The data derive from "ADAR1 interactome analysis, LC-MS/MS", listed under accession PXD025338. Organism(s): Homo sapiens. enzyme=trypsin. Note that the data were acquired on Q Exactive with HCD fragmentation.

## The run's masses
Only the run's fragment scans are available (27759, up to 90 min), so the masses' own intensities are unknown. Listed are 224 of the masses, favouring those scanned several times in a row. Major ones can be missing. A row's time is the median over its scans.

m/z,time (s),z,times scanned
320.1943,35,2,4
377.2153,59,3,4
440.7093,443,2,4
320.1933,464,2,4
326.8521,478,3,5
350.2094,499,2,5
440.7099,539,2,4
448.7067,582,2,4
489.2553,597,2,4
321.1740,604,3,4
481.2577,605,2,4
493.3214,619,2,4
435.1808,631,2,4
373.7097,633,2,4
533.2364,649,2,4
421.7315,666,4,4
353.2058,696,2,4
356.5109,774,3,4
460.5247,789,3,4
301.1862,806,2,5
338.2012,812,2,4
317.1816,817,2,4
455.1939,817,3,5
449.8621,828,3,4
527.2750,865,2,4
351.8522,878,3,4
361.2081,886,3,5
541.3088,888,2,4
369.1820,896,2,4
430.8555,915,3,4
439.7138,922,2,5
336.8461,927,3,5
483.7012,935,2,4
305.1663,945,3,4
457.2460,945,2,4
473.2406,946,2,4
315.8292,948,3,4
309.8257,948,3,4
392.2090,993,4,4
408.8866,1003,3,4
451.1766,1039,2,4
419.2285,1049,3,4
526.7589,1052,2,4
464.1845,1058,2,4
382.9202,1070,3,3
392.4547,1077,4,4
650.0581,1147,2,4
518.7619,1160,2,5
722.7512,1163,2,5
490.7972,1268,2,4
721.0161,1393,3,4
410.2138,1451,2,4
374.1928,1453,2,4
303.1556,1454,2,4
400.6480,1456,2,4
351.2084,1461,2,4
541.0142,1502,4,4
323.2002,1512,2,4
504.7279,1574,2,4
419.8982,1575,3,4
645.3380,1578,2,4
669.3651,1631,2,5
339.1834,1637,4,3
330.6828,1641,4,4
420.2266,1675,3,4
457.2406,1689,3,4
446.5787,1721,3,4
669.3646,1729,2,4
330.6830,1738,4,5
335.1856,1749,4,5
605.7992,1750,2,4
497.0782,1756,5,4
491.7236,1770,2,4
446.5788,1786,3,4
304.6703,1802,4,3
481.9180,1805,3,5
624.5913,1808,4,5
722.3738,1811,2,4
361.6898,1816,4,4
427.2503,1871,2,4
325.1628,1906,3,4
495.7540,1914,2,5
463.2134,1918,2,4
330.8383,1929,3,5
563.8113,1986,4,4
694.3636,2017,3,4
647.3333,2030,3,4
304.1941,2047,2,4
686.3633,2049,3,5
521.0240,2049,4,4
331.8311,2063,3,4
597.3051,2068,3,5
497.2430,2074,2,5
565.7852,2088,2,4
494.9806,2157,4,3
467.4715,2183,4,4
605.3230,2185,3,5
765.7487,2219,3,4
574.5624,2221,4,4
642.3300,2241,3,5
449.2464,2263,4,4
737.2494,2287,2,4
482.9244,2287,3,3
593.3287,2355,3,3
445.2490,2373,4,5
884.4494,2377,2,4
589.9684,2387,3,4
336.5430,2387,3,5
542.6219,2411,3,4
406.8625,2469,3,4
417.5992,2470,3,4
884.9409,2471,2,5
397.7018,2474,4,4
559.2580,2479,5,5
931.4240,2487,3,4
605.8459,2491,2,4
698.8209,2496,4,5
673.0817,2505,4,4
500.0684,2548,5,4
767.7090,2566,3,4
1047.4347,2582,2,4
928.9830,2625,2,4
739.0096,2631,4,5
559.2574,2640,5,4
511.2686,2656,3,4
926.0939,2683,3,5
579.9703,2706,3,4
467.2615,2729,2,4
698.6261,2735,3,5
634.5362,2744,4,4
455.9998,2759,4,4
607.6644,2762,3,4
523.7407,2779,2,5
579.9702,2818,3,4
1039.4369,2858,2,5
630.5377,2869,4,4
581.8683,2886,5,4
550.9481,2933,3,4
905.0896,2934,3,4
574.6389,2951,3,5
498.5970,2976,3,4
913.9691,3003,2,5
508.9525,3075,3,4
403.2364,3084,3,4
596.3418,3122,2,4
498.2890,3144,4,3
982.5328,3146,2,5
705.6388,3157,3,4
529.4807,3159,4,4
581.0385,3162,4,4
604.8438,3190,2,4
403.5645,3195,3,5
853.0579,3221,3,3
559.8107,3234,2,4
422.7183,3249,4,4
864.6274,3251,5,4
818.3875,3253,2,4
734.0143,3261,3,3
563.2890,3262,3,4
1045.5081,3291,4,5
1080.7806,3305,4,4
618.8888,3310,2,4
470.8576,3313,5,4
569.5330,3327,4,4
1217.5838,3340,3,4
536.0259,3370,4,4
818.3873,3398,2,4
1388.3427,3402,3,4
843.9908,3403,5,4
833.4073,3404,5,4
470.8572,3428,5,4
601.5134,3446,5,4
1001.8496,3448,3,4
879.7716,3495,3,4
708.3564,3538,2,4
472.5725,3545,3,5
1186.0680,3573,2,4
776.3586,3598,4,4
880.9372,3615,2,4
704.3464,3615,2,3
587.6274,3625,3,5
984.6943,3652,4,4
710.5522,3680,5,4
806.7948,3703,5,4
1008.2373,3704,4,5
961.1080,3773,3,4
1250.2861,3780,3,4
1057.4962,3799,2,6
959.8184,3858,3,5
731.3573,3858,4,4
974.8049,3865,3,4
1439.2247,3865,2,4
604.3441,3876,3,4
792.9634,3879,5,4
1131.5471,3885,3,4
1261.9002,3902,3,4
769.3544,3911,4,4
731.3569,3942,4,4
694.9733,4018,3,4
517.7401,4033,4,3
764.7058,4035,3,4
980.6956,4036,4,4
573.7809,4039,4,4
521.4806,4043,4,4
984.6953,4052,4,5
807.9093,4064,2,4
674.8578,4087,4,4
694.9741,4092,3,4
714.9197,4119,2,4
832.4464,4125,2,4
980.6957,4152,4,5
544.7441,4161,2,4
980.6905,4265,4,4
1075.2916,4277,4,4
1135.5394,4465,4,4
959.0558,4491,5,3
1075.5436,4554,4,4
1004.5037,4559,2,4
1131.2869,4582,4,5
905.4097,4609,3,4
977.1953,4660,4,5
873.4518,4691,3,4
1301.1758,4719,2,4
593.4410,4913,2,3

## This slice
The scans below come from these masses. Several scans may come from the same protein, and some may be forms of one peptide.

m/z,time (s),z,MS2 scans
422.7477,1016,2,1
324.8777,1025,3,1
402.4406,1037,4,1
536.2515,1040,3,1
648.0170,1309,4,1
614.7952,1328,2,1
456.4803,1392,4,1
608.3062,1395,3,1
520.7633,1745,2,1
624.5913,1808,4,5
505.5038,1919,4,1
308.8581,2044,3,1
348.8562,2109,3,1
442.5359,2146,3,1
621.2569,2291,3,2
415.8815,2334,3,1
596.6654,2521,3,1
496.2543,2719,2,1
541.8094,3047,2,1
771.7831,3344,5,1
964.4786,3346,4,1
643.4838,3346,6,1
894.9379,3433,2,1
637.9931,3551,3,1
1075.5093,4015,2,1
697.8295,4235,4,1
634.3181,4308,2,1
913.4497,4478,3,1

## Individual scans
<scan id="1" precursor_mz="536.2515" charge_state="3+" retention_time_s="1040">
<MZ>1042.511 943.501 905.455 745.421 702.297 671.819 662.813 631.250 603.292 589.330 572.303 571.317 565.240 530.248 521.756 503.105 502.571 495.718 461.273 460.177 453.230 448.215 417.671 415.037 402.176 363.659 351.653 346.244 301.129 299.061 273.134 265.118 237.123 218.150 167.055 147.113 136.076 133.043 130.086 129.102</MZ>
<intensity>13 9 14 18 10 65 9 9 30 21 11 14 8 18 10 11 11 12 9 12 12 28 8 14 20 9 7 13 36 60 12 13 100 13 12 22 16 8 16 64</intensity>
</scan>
Sequence: TYHYHC[+57.0215]GVQDKAK, 99%
Assignments: 147.113 y1, 218.150 y2, 346.244 y3, 461.273 y4, 589.330 y5, 745.421 y7, 905.455 y8, 453.230 y8^2+, 1042.511 y9, 521.756 y9^2+, 603.292 y10^2+, 671.819 y11^2+, 448.215 y11^3+, 502.571 y12^3+, 265.118 b2, 402.176 b3, 565.240 b4, 702.297 b5, 351.653 b5^2+, 460.177 b7^2+, 631.250 b10^2+, 129.102 y1-H2O, 130.086 y1-NH3, 571.317 y5-H2O, 572.303 y5-NH3, 662.813 y11-H2O^2+, 237.123 a2, 530.248 precursor-H2O^3+, 273.134 int(YH-CO), 301.129 int(YH), 133.043 imm. C(cam), 136.076 imm. Y

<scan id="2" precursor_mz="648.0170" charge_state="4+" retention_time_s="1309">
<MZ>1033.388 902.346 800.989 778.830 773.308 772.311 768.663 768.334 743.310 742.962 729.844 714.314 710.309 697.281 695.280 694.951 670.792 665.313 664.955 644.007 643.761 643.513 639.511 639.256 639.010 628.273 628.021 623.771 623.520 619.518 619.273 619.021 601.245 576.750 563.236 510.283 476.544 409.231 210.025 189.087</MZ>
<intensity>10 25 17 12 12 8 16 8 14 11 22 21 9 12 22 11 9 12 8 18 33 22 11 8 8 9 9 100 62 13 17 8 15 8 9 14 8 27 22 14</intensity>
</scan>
Sequence: STSSHGTDEMESSSYRDRS[+79.9663]PHR, 65%; STSSHGTDEMESSS[+79.9663]YRDRSPHR, 10%; STSSHGTDEMESS[+79.9663]SYRDRSPHR, 10%
Assignments (first sequence): 409.231 y3, 670.792 y10^2+, 714.314 y11^2+, 476.544 y11^3+, 778.830 y12^2+, 563.236 y13^3+, 697.281 y17^3+, 742.962 y18^3+, 800.989 y20^3+, 189.087 b2, 773.308 b8, 902.346 b9, 1033.388 b10, 665.313 y11-H3PO4^2+, 729.844 y12-H3PO4^2+, 623.520 precursor-H3PO4^4+, 643.513 precursor-H2O^4+, 643.761 precursor-NH3^4+, 623.771 precursor-H3PO4^4+ isotope, 644.007 precursor-NH3^4+ isotope

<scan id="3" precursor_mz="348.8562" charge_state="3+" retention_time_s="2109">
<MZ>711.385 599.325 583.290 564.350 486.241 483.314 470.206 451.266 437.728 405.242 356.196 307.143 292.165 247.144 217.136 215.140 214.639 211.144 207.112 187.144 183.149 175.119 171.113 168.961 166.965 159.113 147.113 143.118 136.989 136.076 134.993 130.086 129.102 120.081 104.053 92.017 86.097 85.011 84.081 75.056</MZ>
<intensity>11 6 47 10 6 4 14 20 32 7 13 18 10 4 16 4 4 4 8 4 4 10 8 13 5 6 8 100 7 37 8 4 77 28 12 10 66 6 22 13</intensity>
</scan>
Sequence: GIYKLYC[+57.0215]K, 99%
Assignments: 147.113 y1, 307.143 y2, 470.206 y3, 583.290 y4, 711.385 y5, 356.196 y5^2+, 437.728 y6^2+, 171.113 b2, 129.102 y1-H2O, 130.086 y1-NH3, 143.118 a2, 292.165 int(YK), 84.081 imm. K-NH3, 86.097 imm. L/I, 136.076 imm. Y

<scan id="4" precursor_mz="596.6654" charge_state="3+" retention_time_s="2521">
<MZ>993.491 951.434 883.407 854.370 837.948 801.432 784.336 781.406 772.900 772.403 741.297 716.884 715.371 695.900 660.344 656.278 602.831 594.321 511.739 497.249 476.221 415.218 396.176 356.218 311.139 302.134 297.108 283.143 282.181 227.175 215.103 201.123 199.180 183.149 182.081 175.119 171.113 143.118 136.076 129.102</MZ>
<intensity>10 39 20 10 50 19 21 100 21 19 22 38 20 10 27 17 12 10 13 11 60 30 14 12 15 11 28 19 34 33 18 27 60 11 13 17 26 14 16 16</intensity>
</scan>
Sequence: ILELDQFKGQQGQKR, 99%
Assignments: 175.119 y1, 801.432 y7, 602.831 y10^2+, 660.344 y11^2+, 716.884 y12^2+, 781.406 y13^2+, 837.948 y14^2+, 227.175 b2, 356.218 b3, 594.321 y10-NH3^2+, 772.403 y13-H2O^2+, 772.900 y13-NH3^2+, 199.180 a2

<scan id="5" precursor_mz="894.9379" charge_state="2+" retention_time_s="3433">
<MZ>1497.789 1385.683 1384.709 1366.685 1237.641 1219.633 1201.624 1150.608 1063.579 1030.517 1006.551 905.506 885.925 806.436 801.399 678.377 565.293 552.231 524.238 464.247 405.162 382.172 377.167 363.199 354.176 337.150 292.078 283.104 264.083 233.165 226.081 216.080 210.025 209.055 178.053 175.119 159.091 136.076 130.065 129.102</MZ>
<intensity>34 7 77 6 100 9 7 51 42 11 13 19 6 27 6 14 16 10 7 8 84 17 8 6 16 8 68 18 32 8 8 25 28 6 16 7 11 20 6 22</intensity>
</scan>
Sequence: C[+57.0215]MLFSSGTVQLTTTSR, 99%
Assignments: 175.119 y1, 363.199 y3, 464.247 y4, 565.293 y5, 678.377 y6, 806.436 y7, 905.506 y8, 1006.551 y9, 1063.579 y10, 1150.608 y11, 1237.641 y12, 1384.709 y13, 1497.789 y14, 292.078 b2, 405.162 b3, 552.231 b4, 1219.633 y12-H2O, 1366.685 y13-H2O, 264.083 a2, 377.167 a3, 524.238 a4, 885.925 precursor-H2O^2+

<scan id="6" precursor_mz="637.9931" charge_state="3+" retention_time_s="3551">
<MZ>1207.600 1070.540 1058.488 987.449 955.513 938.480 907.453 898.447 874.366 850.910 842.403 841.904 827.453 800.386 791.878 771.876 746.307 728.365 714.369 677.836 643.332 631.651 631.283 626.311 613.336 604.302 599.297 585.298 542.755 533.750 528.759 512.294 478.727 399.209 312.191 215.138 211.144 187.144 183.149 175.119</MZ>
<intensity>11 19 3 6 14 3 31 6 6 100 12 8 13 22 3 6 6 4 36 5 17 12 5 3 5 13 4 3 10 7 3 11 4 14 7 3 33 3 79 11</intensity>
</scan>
Sequence: SSTPPRQSPSRSSSPQPK selected as M+1, 20%; SSTPPRQ[+0.9840]SPSRSSSPQPK, 10%; PDHLNSHVRQVHSTER, 10%
Assignments (first sequence): 643.332 y6, 1070.540 y10, 938.480 b9, 626.311 y6-NH3, 955.513 y9-H2O, 631.651 precursor-H2O^3+

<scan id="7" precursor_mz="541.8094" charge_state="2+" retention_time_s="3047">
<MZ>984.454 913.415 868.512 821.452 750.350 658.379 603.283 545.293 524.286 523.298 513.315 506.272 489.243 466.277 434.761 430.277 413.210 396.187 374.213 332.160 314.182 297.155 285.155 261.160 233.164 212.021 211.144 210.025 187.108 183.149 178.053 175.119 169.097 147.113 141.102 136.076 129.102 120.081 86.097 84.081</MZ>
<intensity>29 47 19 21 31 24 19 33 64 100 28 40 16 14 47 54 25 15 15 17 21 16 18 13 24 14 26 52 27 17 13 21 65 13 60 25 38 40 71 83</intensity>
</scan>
Sequence: DVPLLPSDVK, 80%
Assignments: 147.113 y1, 545.293 y5, 658.379 y6, 868.512 y8, 434.761 y8^2+, 129.102 y1-H2O, 187.108 a2, 84.081 imm. K-NH3, 86.097 imm. L/I

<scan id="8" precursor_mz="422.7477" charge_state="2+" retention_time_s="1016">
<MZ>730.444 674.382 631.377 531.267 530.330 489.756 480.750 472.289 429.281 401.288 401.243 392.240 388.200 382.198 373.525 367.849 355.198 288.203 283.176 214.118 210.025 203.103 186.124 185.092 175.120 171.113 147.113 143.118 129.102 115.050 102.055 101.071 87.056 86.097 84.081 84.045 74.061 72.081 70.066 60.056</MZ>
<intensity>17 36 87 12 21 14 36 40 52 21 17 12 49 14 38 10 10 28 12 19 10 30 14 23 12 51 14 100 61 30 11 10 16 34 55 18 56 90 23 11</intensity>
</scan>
Sequence: NVTEILR, 50%; NVTELLR, 50%
Assignments (first sequence): 175.120 y1, 288.203 y2, 401.288 y3, 530.330 y4, 631.377 y5, 730.444 y6, 214.118 b2, 87.056 a1, 186.124 a2, 72.081 imm. V, 74.061 imm. T, 84.045 imm. E-H2O, 86.097 imm. L/I, 102.055 imm. E

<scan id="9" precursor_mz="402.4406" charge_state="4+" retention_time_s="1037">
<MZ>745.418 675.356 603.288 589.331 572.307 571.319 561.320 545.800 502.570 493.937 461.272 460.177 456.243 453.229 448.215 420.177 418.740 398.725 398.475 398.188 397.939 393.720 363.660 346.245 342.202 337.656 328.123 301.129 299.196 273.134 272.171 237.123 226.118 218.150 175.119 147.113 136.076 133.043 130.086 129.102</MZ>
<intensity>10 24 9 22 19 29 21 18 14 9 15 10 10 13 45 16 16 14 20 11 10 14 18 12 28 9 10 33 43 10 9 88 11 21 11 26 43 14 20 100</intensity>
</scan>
The same neutral mass as scan 1, at another charge and at about the same time. The peaks in common include that scan's y3, y4, y5, y7, y8^2+, y10^2+, y11^3+ and y12^3+.
Sequence: TYHYHC[+57.0215]GVQDKAK, 99%
Assignments: 147.113 y1, 218.150 y2, 346.245 y3, 461.272 y4, 589.331 y5, 745.418 y7, 453.229 y8^2+, 603.288 y10^2+, 448.215 y11^3+, 502.570 y12^3+, 460.177 b7^2+, 129.102 y1-H2O, 130.086 y1-NH3, 571.319 y5-H2O, 572.307 y5-NH3, 237.123 a2, 397.939 precursor-H2O^4+, 398.188 precursor-NH3^4+, 273.134 int(YH-CO), 301.129 int(YH), 133.043 imm. C(cam), 136.076 imm. Y

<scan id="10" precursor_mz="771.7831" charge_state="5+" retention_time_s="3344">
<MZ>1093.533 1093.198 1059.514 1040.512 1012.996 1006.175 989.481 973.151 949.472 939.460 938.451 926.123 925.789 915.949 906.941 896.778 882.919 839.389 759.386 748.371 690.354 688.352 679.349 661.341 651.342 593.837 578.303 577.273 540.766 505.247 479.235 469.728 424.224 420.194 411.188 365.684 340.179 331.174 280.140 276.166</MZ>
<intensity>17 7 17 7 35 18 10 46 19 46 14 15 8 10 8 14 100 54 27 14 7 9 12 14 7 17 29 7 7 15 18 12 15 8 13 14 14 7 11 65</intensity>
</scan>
Sequence: AHAAQVTC[+57.0215]VAASPHKDSVFLSC[+57.0215]SEDNRILLWDTR, 99%
Assignments: 276.166 y2, 577.273 y4, 690.354 y5, 593.837 y9^2+, 759.386 y12^2+, 882.919 y14^2+, 939.460 y15^2+, 1012.996 y16^2+, 896.778 y22^3+, 925.789 y23^3+, 949.472 y24^3+, 973.151 y25^3+, 1006.175 y26^3+, 1059.514 y27^3+, 1093.198 y28^3+, 280.140 b3, 479.235 b5, 578.303 b6, 679.349 b7, 340.179 b7^2+, 839.389 b8, 420.194 b8^2+, 938.451 b9, 469.728 b9^2+, 505.247 b10^2+, 540.766 b11^2+, 915.949 b18^2+, 989.481 b19^2+, 1093.533 b30^3+, 661.341 b7-H2O, 331.174 b7-H2O^2+, 411.188 b8-H2O^2+, 906.941 b18-H2O^2+, 926.123 y23^3+ isotope

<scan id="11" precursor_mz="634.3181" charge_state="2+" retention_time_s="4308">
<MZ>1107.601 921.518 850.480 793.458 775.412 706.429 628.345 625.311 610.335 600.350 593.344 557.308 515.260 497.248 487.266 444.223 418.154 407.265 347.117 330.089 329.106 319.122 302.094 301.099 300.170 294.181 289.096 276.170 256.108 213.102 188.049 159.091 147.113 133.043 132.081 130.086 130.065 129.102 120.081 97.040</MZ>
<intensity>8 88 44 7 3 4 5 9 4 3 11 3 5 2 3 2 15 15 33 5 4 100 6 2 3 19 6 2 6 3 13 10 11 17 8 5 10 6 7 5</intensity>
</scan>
Sequence: C[+57.0215]WAGSLWLFK, 99%
Assignments: 147.113 y1, 294.181 y2, 407.265 y3, 593.344 y4, 706.429 y5, 793.458 y6, 850.480 y7, 921.518 y8, 1107.601 y9, 347.117 b2, 418.154 b3, 129.102 y1-H2O, 130.086 y1-NH3, 276.170 y2-H2O, 329.106 b2-H2O, 133.043 a1, 319.122 a2, 625.311 precursor-H2O^2+, 300.170 int(LW), 444.223 int(GSLW), 120.081 imm. F, 159.091 imm. W

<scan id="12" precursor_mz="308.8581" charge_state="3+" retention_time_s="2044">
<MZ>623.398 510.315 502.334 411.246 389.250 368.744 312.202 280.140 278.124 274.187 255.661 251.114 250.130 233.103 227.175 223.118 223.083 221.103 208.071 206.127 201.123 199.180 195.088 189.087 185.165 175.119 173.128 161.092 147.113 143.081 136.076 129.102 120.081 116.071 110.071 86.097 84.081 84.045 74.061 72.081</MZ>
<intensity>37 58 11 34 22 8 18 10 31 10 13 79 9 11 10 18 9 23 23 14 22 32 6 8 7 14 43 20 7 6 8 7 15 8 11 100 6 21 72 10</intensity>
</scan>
Sequence: TSLIVHVR, 99%
Assignments: 175.119 y1, 274.187 y2, 411.246 y3, 206.127 y3^2+, 510.315 y4, 255.661 y4^2+, 623.398 y5, 312.202 y5^2+, 368.744 y6^2+, 189.087 b2, 74.061 a1, 161.092 a2, 173.128 int(SL-CO), 199.180 int(LI-CO), 201.123 int(SL), 227.175 int(LI), 72.081 imm. V, 86.097 imm. L/I, 110.071 imm. H

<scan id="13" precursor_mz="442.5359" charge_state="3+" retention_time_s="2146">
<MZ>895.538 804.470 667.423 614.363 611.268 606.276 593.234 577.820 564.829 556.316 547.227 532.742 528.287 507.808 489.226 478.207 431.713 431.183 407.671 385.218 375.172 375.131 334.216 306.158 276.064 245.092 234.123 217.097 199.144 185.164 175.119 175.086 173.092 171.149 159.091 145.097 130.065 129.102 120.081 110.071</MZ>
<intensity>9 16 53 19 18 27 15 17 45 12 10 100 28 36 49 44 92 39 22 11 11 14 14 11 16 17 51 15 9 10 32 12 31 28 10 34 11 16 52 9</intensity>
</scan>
Sequence: NFSDLRN[+0.9840]GMDR, 98%
Assignments: 175.119 y1, 478.207 y4, 593.234 y5, 375.172 y6^2+, 431.713 y7^2+, 489.226 y8^2+, 532.742 y9^2+, 606.276 y10^2+, 245.092 b2-NH3, 234.123 a2, 385.218 int(DLR), 120.081 imm. F

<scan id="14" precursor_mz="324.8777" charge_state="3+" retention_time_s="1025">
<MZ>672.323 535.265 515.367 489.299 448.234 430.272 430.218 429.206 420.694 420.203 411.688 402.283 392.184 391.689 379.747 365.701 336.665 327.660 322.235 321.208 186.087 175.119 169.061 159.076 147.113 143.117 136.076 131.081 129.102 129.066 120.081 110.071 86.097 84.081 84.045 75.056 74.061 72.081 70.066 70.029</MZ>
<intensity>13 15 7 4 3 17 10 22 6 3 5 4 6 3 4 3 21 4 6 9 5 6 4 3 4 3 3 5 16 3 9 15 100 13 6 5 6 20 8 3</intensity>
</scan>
Sequence: LTDKIVRK, 99%
Assignments: 147.113 y1, 74.061 y1^2+, 402.283 y3, 515.367 y4, 322.235 y5^2+, 379.747 y6^2+, 430.272 y7^2+, 129.102 y1-H2O, 72.081 imm. V, 84.081 imm. K-NH3, 86.097 imm. L/I

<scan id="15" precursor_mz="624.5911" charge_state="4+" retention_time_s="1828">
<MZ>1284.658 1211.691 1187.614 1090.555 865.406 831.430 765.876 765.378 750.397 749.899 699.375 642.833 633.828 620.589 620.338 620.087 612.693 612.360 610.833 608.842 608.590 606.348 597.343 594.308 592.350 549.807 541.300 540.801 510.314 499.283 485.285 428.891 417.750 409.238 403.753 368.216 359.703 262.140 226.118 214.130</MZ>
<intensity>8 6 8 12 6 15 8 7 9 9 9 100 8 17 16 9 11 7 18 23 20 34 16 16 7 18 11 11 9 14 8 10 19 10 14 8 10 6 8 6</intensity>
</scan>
Sequence: none found

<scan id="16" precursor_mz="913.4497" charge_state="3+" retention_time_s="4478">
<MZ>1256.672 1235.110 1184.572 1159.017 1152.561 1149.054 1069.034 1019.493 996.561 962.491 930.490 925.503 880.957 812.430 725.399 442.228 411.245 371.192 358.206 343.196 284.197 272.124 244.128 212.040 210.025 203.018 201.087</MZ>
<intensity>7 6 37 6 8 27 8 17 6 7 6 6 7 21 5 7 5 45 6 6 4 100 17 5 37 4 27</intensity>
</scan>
Sequence: [+42.0106]-SAAVAC[+57.0215]VDYFAADVLM[+15.9949]AISSGAVVHR, 90%
Assignments: 411.245 y3, 725.399 y7, 812.430 y8, 996.561 y10, 1256.672 y12, 1019.493 y19^2+, 1069.034 y20^2+, 1149.054 y21^2+, 1184.572 y22^2+, 201.087 b2, 272.124 b3, 371.192 b4, 442.228 b5, 244.128 a3, 343.196 a4

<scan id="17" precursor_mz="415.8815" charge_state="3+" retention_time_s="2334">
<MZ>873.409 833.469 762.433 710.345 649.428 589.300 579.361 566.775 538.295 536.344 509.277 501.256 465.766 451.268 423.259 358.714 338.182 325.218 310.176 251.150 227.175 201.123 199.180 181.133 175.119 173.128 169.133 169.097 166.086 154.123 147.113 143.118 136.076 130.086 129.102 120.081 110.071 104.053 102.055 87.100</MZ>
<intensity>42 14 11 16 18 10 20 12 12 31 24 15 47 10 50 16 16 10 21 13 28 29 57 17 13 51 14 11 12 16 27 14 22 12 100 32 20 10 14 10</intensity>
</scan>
Sequence: LMKYGDSLYR, 99%
Assignments: 175.119 y1, 338.182 y2, 451.268 y3, 538.295 y4, 710.345 y6, 873.409 y7, 501.256 y8^2+, 566.775 y9^2+, 104.053 imm. M, 136.076 imm. Y

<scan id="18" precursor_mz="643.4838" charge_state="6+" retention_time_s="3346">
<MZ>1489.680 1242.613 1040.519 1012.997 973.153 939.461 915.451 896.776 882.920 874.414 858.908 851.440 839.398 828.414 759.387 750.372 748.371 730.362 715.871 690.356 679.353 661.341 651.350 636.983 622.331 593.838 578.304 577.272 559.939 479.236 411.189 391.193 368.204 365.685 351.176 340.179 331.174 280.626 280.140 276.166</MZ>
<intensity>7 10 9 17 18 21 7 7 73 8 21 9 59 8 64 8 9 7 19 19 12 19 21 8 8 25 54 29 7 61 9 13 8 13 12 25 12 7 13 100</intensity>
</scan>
Sequence: AHAAQVTC[+57.0215]VAASPHKDSVFLSC[+57.0215]SEDNRILLWDTR selected as M+1, 99%
Assignments: 276.166 y2, 391.193 y3, 577.272 y4, 690.356 y5, 593.838 y9^2+, 651.350 y10^2+, 715.871 y11^2+, 759.387 y12^2+, 559.939 y13^3+, 882.920 y14^2+, 939.461 y15^2+, 1012.997 y16^2+, 896.776 y22^3+, 973.153 y25^3+, 280.140 b3, 351.176 b4, 479.236 b5, 578.304 b6, 679.353 b7, 340.179 b7^2+, 280.626 y4-NH3^2+, 874.414 y14-NH3^2+, 661.341 b7-H2O, 331.174 b7-H2O^2+, 411.189 b8-H2O^2+

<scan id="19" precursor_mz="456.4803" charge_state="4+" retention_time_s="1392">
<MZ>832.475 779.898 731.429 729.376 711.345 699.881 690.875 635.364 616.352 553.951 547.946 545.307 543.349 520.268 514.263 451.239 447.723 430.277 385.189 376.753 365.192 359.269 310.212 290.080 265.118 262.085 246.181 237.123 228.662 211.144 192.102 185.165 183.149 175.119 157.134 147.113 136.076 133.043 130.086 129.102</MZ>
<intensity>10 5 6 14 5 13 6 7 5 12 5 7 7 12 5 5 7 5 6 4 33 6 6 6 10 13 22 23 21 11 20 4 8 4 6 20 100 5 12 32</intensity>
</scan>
Sequence: YTC[+57.0215]EATHKTSTSPIVK, 99%
Assignments: 147.113 y1, 246.181 y2, 359.269 y3, 228.662 y4^2+, 543.349 y5, 731.429 y7, 832.475 y8, 635.364 y12^2+, 699.881 y13^2+, 779.898 y14^2+, 520.268 y14^3+, 553.951 y15^3+, 265.118 b2, 129.102 y1-H2O, 130.086 y1-NH3, 690.875 y13-H2O^2+, 237.123 a2, 183.149 int(PI-CO), 211.144 int(PI), 262.085 int(TC[+57.0215]), 290.080 int(C[+57.0215]E), 310.212 int(PIV), 133.043 imm. C(cam), 136.076 imm. Y

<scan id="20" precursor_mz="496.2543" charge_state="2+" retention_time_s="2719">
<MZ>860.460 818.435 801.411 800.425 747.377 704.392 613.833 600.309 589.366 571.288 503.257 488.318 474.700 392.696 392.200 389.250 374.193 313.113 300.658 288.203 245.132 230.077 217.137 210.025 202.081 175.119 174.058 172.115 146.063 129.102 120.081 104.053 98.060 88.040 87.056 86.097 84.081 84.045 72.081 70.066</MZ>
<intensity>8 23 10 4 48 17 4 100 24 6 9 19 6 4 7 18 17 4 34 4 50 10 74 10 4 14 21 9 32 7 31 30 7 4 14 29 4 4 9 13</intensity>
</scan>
Sequence: MLFPEAQR, 80%
Assignments: 175.119 y1, 503.257 y4, 600.309 y5, 300.658 y5^2+, 747.377 y6, 374.193 y6^2+, 860.460 y7, 245.132 b2, 392.200 b3, 217.137 a2, 70.066 imm. P, 84.045 imm. E-H2O, 86.097 imm. L/I, 104.053 imm. M, 120.081 imm. F

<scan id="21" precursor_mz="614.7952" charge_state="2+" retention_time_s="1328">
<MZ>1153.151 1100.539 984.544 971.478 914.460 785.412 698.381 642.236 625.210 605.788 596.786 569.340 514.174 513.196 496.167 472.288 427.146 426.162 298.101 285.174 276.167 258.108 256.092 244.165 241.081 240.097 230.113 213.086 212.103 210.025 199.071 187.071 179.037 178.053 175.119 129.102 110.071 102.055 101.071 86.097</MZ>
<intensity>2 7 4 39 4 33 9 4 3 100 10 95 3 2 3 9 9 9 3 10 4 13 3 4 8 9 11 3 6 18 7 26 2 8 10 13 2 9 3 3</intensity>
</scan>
Sequence: QEGESEPPVTR, 99%
Assignments: 175.119 y1, 276.167 y2, 472.288 y4, 569.340 y5, 285.174 y5^2+, 698.381 y6, 785.412 y7, 914.460 y8, 971.478 y9, 258.108 b2, 240.097 b2-H2O, 241.081 b2-NH3, 298.101 b3-NH3, 426.162 b4-H2O, 427.146 b4-NH3, 513.196 b5-H2O, 514.174 b5-NH3, 642.236 b6-H2O, 101.071 a1, 230.113 a2, 605.788 precursor-H2O^2+, 187.071 int(EG), 102.055 imm. E

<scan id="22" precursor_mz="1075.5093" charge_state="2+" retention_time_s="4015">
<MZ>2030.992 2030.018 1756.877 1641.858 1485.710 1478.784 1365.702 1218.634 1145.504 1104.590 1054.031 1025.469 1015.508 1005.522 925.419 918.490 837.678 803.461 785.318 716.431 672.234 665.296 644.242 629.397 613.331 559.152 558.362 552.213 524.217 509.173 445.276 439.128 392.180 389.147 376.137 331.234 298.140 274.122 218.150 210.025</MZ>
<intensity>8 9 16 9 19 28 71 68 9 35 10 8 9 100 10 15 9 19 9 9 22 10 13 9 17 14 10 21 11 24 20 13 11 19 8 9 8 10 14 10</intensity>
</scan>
Sequence: MLLFC[+57.0215]PGC[+57.0215]GNGLIVEEGQR, 60%
Assignments: 1485.710 y14

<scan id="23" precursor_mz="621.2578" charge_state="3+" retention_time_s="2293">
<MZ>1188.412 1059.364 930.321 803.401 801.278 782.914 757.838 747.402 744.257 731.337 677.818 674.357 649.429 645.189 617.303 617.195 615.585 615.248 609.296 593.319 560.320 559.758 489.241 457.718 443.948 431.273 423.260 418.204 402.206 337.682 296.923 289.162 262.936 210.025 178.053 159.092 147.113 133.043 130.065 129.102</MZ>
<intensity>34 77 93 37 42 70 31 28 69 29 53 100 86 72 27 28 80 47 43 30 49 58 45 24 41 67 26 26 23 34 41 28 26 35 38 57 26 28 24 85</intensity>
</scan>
Sequence: C[+39.9949]GFC[+57.0215]HVGEEENEARGK, 70%
Assignments: 147.113 y1, 431.273 y4, 560.320 y5, 674.357 y6, 337.682 y6^2+, 803.401 y7, 402.206 y7^2+, 559.758 y10^2+, 609.296 y11^2+, 677.818 y12^2+, 757.838 y13^2+, 645.189 b5, 744.257 b6, 801.278 b7, 930.321 b8, 1059.364 b9, 1188.412 b10, 129.102 y1-H2O, 457.718 y8-H2O^2+, 617.195 a5, 615.248 precursor-H2O^3+, 615.585 precursor-NH3^3+, 133.043 imm. C(cam)

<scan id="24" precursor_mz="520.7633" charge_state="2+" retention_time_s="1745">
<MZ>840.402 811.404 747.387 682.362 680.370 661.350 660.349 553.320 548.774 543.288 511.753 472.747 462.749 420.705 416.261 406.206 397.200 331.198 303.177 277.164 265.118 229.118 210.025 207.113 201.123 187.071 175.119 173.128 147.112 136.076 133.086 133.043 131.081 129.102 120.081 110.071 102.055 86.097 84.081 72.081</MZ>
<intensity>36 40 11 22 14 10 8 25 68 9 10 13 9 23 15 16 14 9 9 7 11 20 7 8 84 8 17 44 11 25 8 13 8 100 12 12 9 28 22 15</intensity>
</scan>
Sequence: DIEEHLQR selected as M+1, 90%
Assignments: 175.119 y1, 303.177 y2, 416.261 y3, 553.320 y4, 277.164 y4^2+, 682.362 y5, 811.404 y6, 406.206 y6^2+, 462.749 y7^2+, 229.118 b2, 397.200 y6-H2O^2+, 201.123 a2, 511.753 precursor-NH3^2+, 86.097 imm. L/I, 102.055 imm. E, 110.071 imm. H

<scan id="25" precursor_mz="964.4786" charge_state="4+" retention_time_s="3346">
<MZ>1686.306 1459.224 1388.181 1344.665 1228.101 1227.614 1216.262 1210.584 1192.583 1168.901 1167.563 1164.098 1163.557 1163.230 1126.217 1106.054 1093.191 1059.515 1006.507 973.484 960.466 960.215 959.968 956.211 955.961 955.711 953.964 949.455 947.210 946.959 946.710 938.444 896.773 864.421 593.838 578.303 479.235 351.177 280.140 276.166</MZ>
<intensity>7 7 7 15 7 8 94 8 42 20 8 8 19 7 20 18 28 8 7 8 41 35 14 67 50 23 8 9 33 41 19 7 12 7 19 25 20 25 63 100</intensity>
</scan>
The same neutral mass as scan 10, at another charge and at about the same time. The peaks in common include scan 10's b6, b9, y2, y9^2+, y22^3+, y24^3+, y27^3+ and y28^3+.
Sequence: AHAAQVTC[+57.0215]VAASPHKDSVFLSC[+57.0215]SEDNRILLWDTR, 90%
Assignments: 276.166 y2, 593.838 y9^2+, 1106.054 y18^2+, 1163.557 y19^2+, 1227.614 y20^2+, 864.421 y21^3+, 1344.665 y22^2+, 896.773 y22^3+, 1388.181 y23^2+, 949.455 y24^3+, 1459.224 y25^2+, 1059.515 y27^3+, 1093.191 y28^3+, 1126.217 y29^3+, 1168.901 y30^3+, 1192.583 y31^3+, 1216.262 y32^3+, 946.710 y33^4+, 280.140 b3, 351.177 b4, 479.235 b5, 578.303 b6, 938.444 b9, 1167.563 b12, 959.968 precursor-H2O^4+, 960.215 precursor-NH3^4+, 946.959 y33^4+ isotope, 947.210 y33^4+ 2nd isotope, 960.466 precursor-NH3^4+ isotope

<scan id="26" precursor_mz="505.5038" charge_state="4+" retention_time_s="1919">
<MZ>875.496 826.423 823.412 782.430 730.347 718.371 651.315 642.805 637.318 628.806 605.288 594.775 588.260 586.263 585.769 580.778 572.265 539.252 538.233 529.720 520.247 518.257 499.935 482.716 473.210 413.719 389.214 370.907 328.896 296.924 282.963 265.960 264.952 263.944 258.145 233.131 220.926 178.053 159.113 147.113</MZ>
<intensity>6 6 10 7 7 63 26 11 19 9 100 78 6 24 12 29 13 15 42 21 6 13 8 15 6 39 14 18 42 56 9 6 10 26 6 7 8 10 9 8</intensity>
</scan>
Sequence: SNRDKEC[+57.0215]GQLLISENQK, 99%
Assignments: 147.113 y1, 389.214 y3, 518.257 y4, 605.288 y5, 718.371 y6, 473.210 b4, 730.347 b6, 538.233 b9^2+, 594.775 b10^2+, 651.315 b11^2+, 258.145 y2-NH3, 588.260 y5-NH3, 529.720 b9-NH3^2+, 585.769 b10-H2O^2+, 586.263 b10-NH3^2+, 642.805 b11-NH3^2+

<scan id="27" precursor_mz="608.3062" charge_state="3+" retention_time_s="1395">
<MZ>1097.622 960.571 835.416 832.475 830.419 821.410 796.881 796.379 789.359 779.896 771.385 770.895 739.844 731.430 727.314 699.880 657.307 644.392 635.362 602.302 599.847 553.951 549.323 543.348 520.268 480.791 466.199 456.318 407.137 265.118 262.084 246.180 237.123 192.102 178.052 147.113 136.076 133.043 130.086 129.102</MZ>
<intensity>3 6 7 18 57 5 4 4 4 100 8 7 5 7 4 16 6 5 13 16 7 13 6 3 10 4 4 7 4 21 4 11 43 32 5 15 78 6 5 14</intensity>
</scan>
The same neutral mass as scan 19, at another charge and at about the same time. Shared peaks include that scan's y5, y7, y8, y12^2+, y13^2+, y14^2+, y14^3+ and y15^3+.
Sequence: YTC[+57.0215]EATHKTSTSPIVK, 99%
Assignments: 147.113 y1, 246.180 y2, 456.318 y4, 543.348 y5, 644.392 y6, 731.430 y7, 832.475 y8, 960.571 y9, 480.791 y9^2+, 1097.622 y10, 549.323 y10^2+, 599.847 y11^2+, 635.362 y12^2+, 699.880 y13^2+, 779.896 y14^2+, 520.268 y14^3+, 830.419 y15^2+, 553.951 y15^3+, 265.118 b2, 789.359 b14^2+, 129.102 y1-H2O, 130.086 y1-NH3, 770.895 y14-H2O^2+, 771.385 y14-NH3^2+, 821.410 y15-H2O^2+, 407.137 b3-H2O, 237.123 a2, 602.302 precursor-H2O^3+, 262.084 int(TC[+57.0215]), 133.043 imm. C(cam), 136.076 imm. Y

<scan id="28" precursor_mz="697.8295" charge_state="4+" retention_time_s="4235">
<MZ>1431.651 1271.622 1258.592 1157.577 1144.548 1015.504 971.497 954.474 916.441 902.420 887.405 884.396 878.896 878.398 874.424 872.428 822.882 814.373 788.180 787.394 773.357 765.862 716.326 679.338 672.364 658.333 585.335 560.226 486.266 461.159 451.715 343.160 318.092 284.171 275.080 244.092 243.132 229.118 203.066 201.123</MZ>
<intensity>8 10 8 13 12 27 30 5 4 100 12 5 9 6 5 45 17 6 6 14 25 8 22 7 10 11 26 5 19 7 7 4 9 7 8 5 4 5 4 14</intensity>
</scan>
Sequence: SRLEVSDDLENVC[+57.0215]NWVVDTC[+57.0215]LHK, 99%
Assignments: 284.171 y2, 658.333 y5, 773.357 y6, 872.428 y7, 971.497 y8, 1157.577 y9, 1271.622 y10, 1431.651 y11, 716.326 y11^2+, 765.862 y12^2+, 822.882 y13^2+, 887.405 y14^2+, 486.266 b4, 585.335 b5, 672.364 b6, 787.394 b7, 902.420 b8, 451.715 b8^2+, 1015.504 b9, 1144.548 b10, 1258.592 b11, 679.338 b12^2+, 954.474 y8-NH3, 814.373 y13-NH3^2+, 878.398 y14-H2O^2+, 878.896 y14-NH3^2+, 874.424 a8, 201.123 int(EV-CO), 203.066 int(SD), 229.118 int(EV), 243.132 int(LE), 244.092 int(EN), 275.080 int(C[+57.0215]N), 318.092 int(SDD), 343.160 int(ENV), 461.159 int(C[+57.0215]NW), 560.226 int(VC[+57.0215]NW)

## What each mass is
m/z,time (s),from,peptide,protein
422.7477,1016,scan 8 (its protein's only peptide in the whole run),NVTEILR (I or L uncertain),KCNC4 (or a close relative) (rests on one peptide)
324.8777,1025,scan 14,LTDKIVRK,TFB1M
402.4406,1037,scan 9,TYHYHC[+57.0215]GVQDKAK,PHF6
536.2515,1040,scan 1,TYHYHC[+57.0215]GVQDKAK,PHF6
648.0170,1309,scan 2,STSSHGTDEMESSSYRDRS[+79.9663]PHR (site uncertain),PHF6
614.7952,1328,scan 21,QEGESEPPVTR,TRMT2A
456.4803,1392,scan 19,YTC[+57.0215]EATHKTSTSPIVK,-
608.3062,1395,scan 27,YTC[+57.0215]EATHKTSTSPIVK,-
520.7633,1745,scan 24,DIEEHLQR selected as M+1,STUB1
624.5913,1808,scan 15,unassigned,-
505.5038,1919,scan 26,SNRDKEC[+57.0215]GQLLISENQK,PHF6
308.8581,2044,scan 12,TSLIVHVR,ZNF146 (or a close relative)
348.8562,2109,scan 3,GIYKLYC[+57.0215]K,PHF6
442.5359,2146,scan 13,NFSDLRN[+0.9840]GMDR,PPM1B
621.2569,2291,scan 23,C[+39.9949]GFC[+57.0215]HVGEEENEARGK (uncertain),"PHF6, if the peptide is right"
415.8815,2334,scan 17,LMKYGDSLYR,GTPBP4
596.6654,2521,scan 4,ILELDQFKGQQGQKR,XRCC6
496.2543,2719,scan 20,MLFPEAQR (uncertain),"TFB1M, if the peptide is right"
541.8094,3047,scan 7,DVPLLPSDVK (uncertain),"MOV10, if the peptide is right"
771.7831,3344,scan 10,AHAAQVTC[+57.0215]VAASPHKDSVFLSC[+57.0215]SEDNRILLWDTR,WDR77
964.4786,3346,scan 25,AHAAQVTC[+57.0215]VAASPHKDSVFLSC[+57.0215]SEDNRILLWDTR,WDR77
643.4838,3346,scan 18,AHAAQVTC[+57.0215]VAASPHKDSVFLSC[+57.0215]SEDNRILLWDTR selected as M+1,WDR77
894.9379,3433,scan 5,C[+57.0215]MLFSSGTVQLTTTSR,PHF6
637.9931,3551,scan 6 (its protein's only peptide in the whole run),SSTPPRQSPSRSSSPQPK selected as M+1 (only a guess),"SRRM2, if the peptide is right (rests on one peptide)"
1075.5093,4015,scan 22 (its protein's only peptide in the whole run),MLLFC[+57.0215]PGC[+57.0215]GNGLIVEEGQR (uncertain),"POLR3K, if the peptide is right (rests on one peptide)"
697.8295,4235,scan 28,SRLEVSDDLENVC[+57.0215]NWVVDTC[+57.0215]LHK,PPM1B
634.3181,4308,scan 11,C[+57.0215]WAGSLWLFK,WDR77
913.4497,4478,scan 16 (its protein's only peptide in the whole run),[+42.0106]-SAAVAC[+57.0215]VDYFAADVLM[+15.9949]AISSGAVVHR,KLF16 (rests on one peptide)

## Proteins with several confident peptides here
- Scans 1, 2, 3, 5, 9 and 26: 5 peptides of PHD finger protein 6 (PHF6, Q8IWS0). These scans cover residues 22-38, 181-202, 242-257, 300-312 and 320-327 of its 365 residues. Scan 23 may belong here too.
- Scans 10, 11, 18 and 25: 2 peptides of Methylosome protein WDR77 (WDR77, Q9BQA1). These scans cover residues 53-62 and 165-198 of its 342 residues.
- Scans 13 and 28: 2 peptides of Protein phosphatase 1B (PPM1B, O75688). These scans cover residues 119-129 and 260-282 of its 479 residues.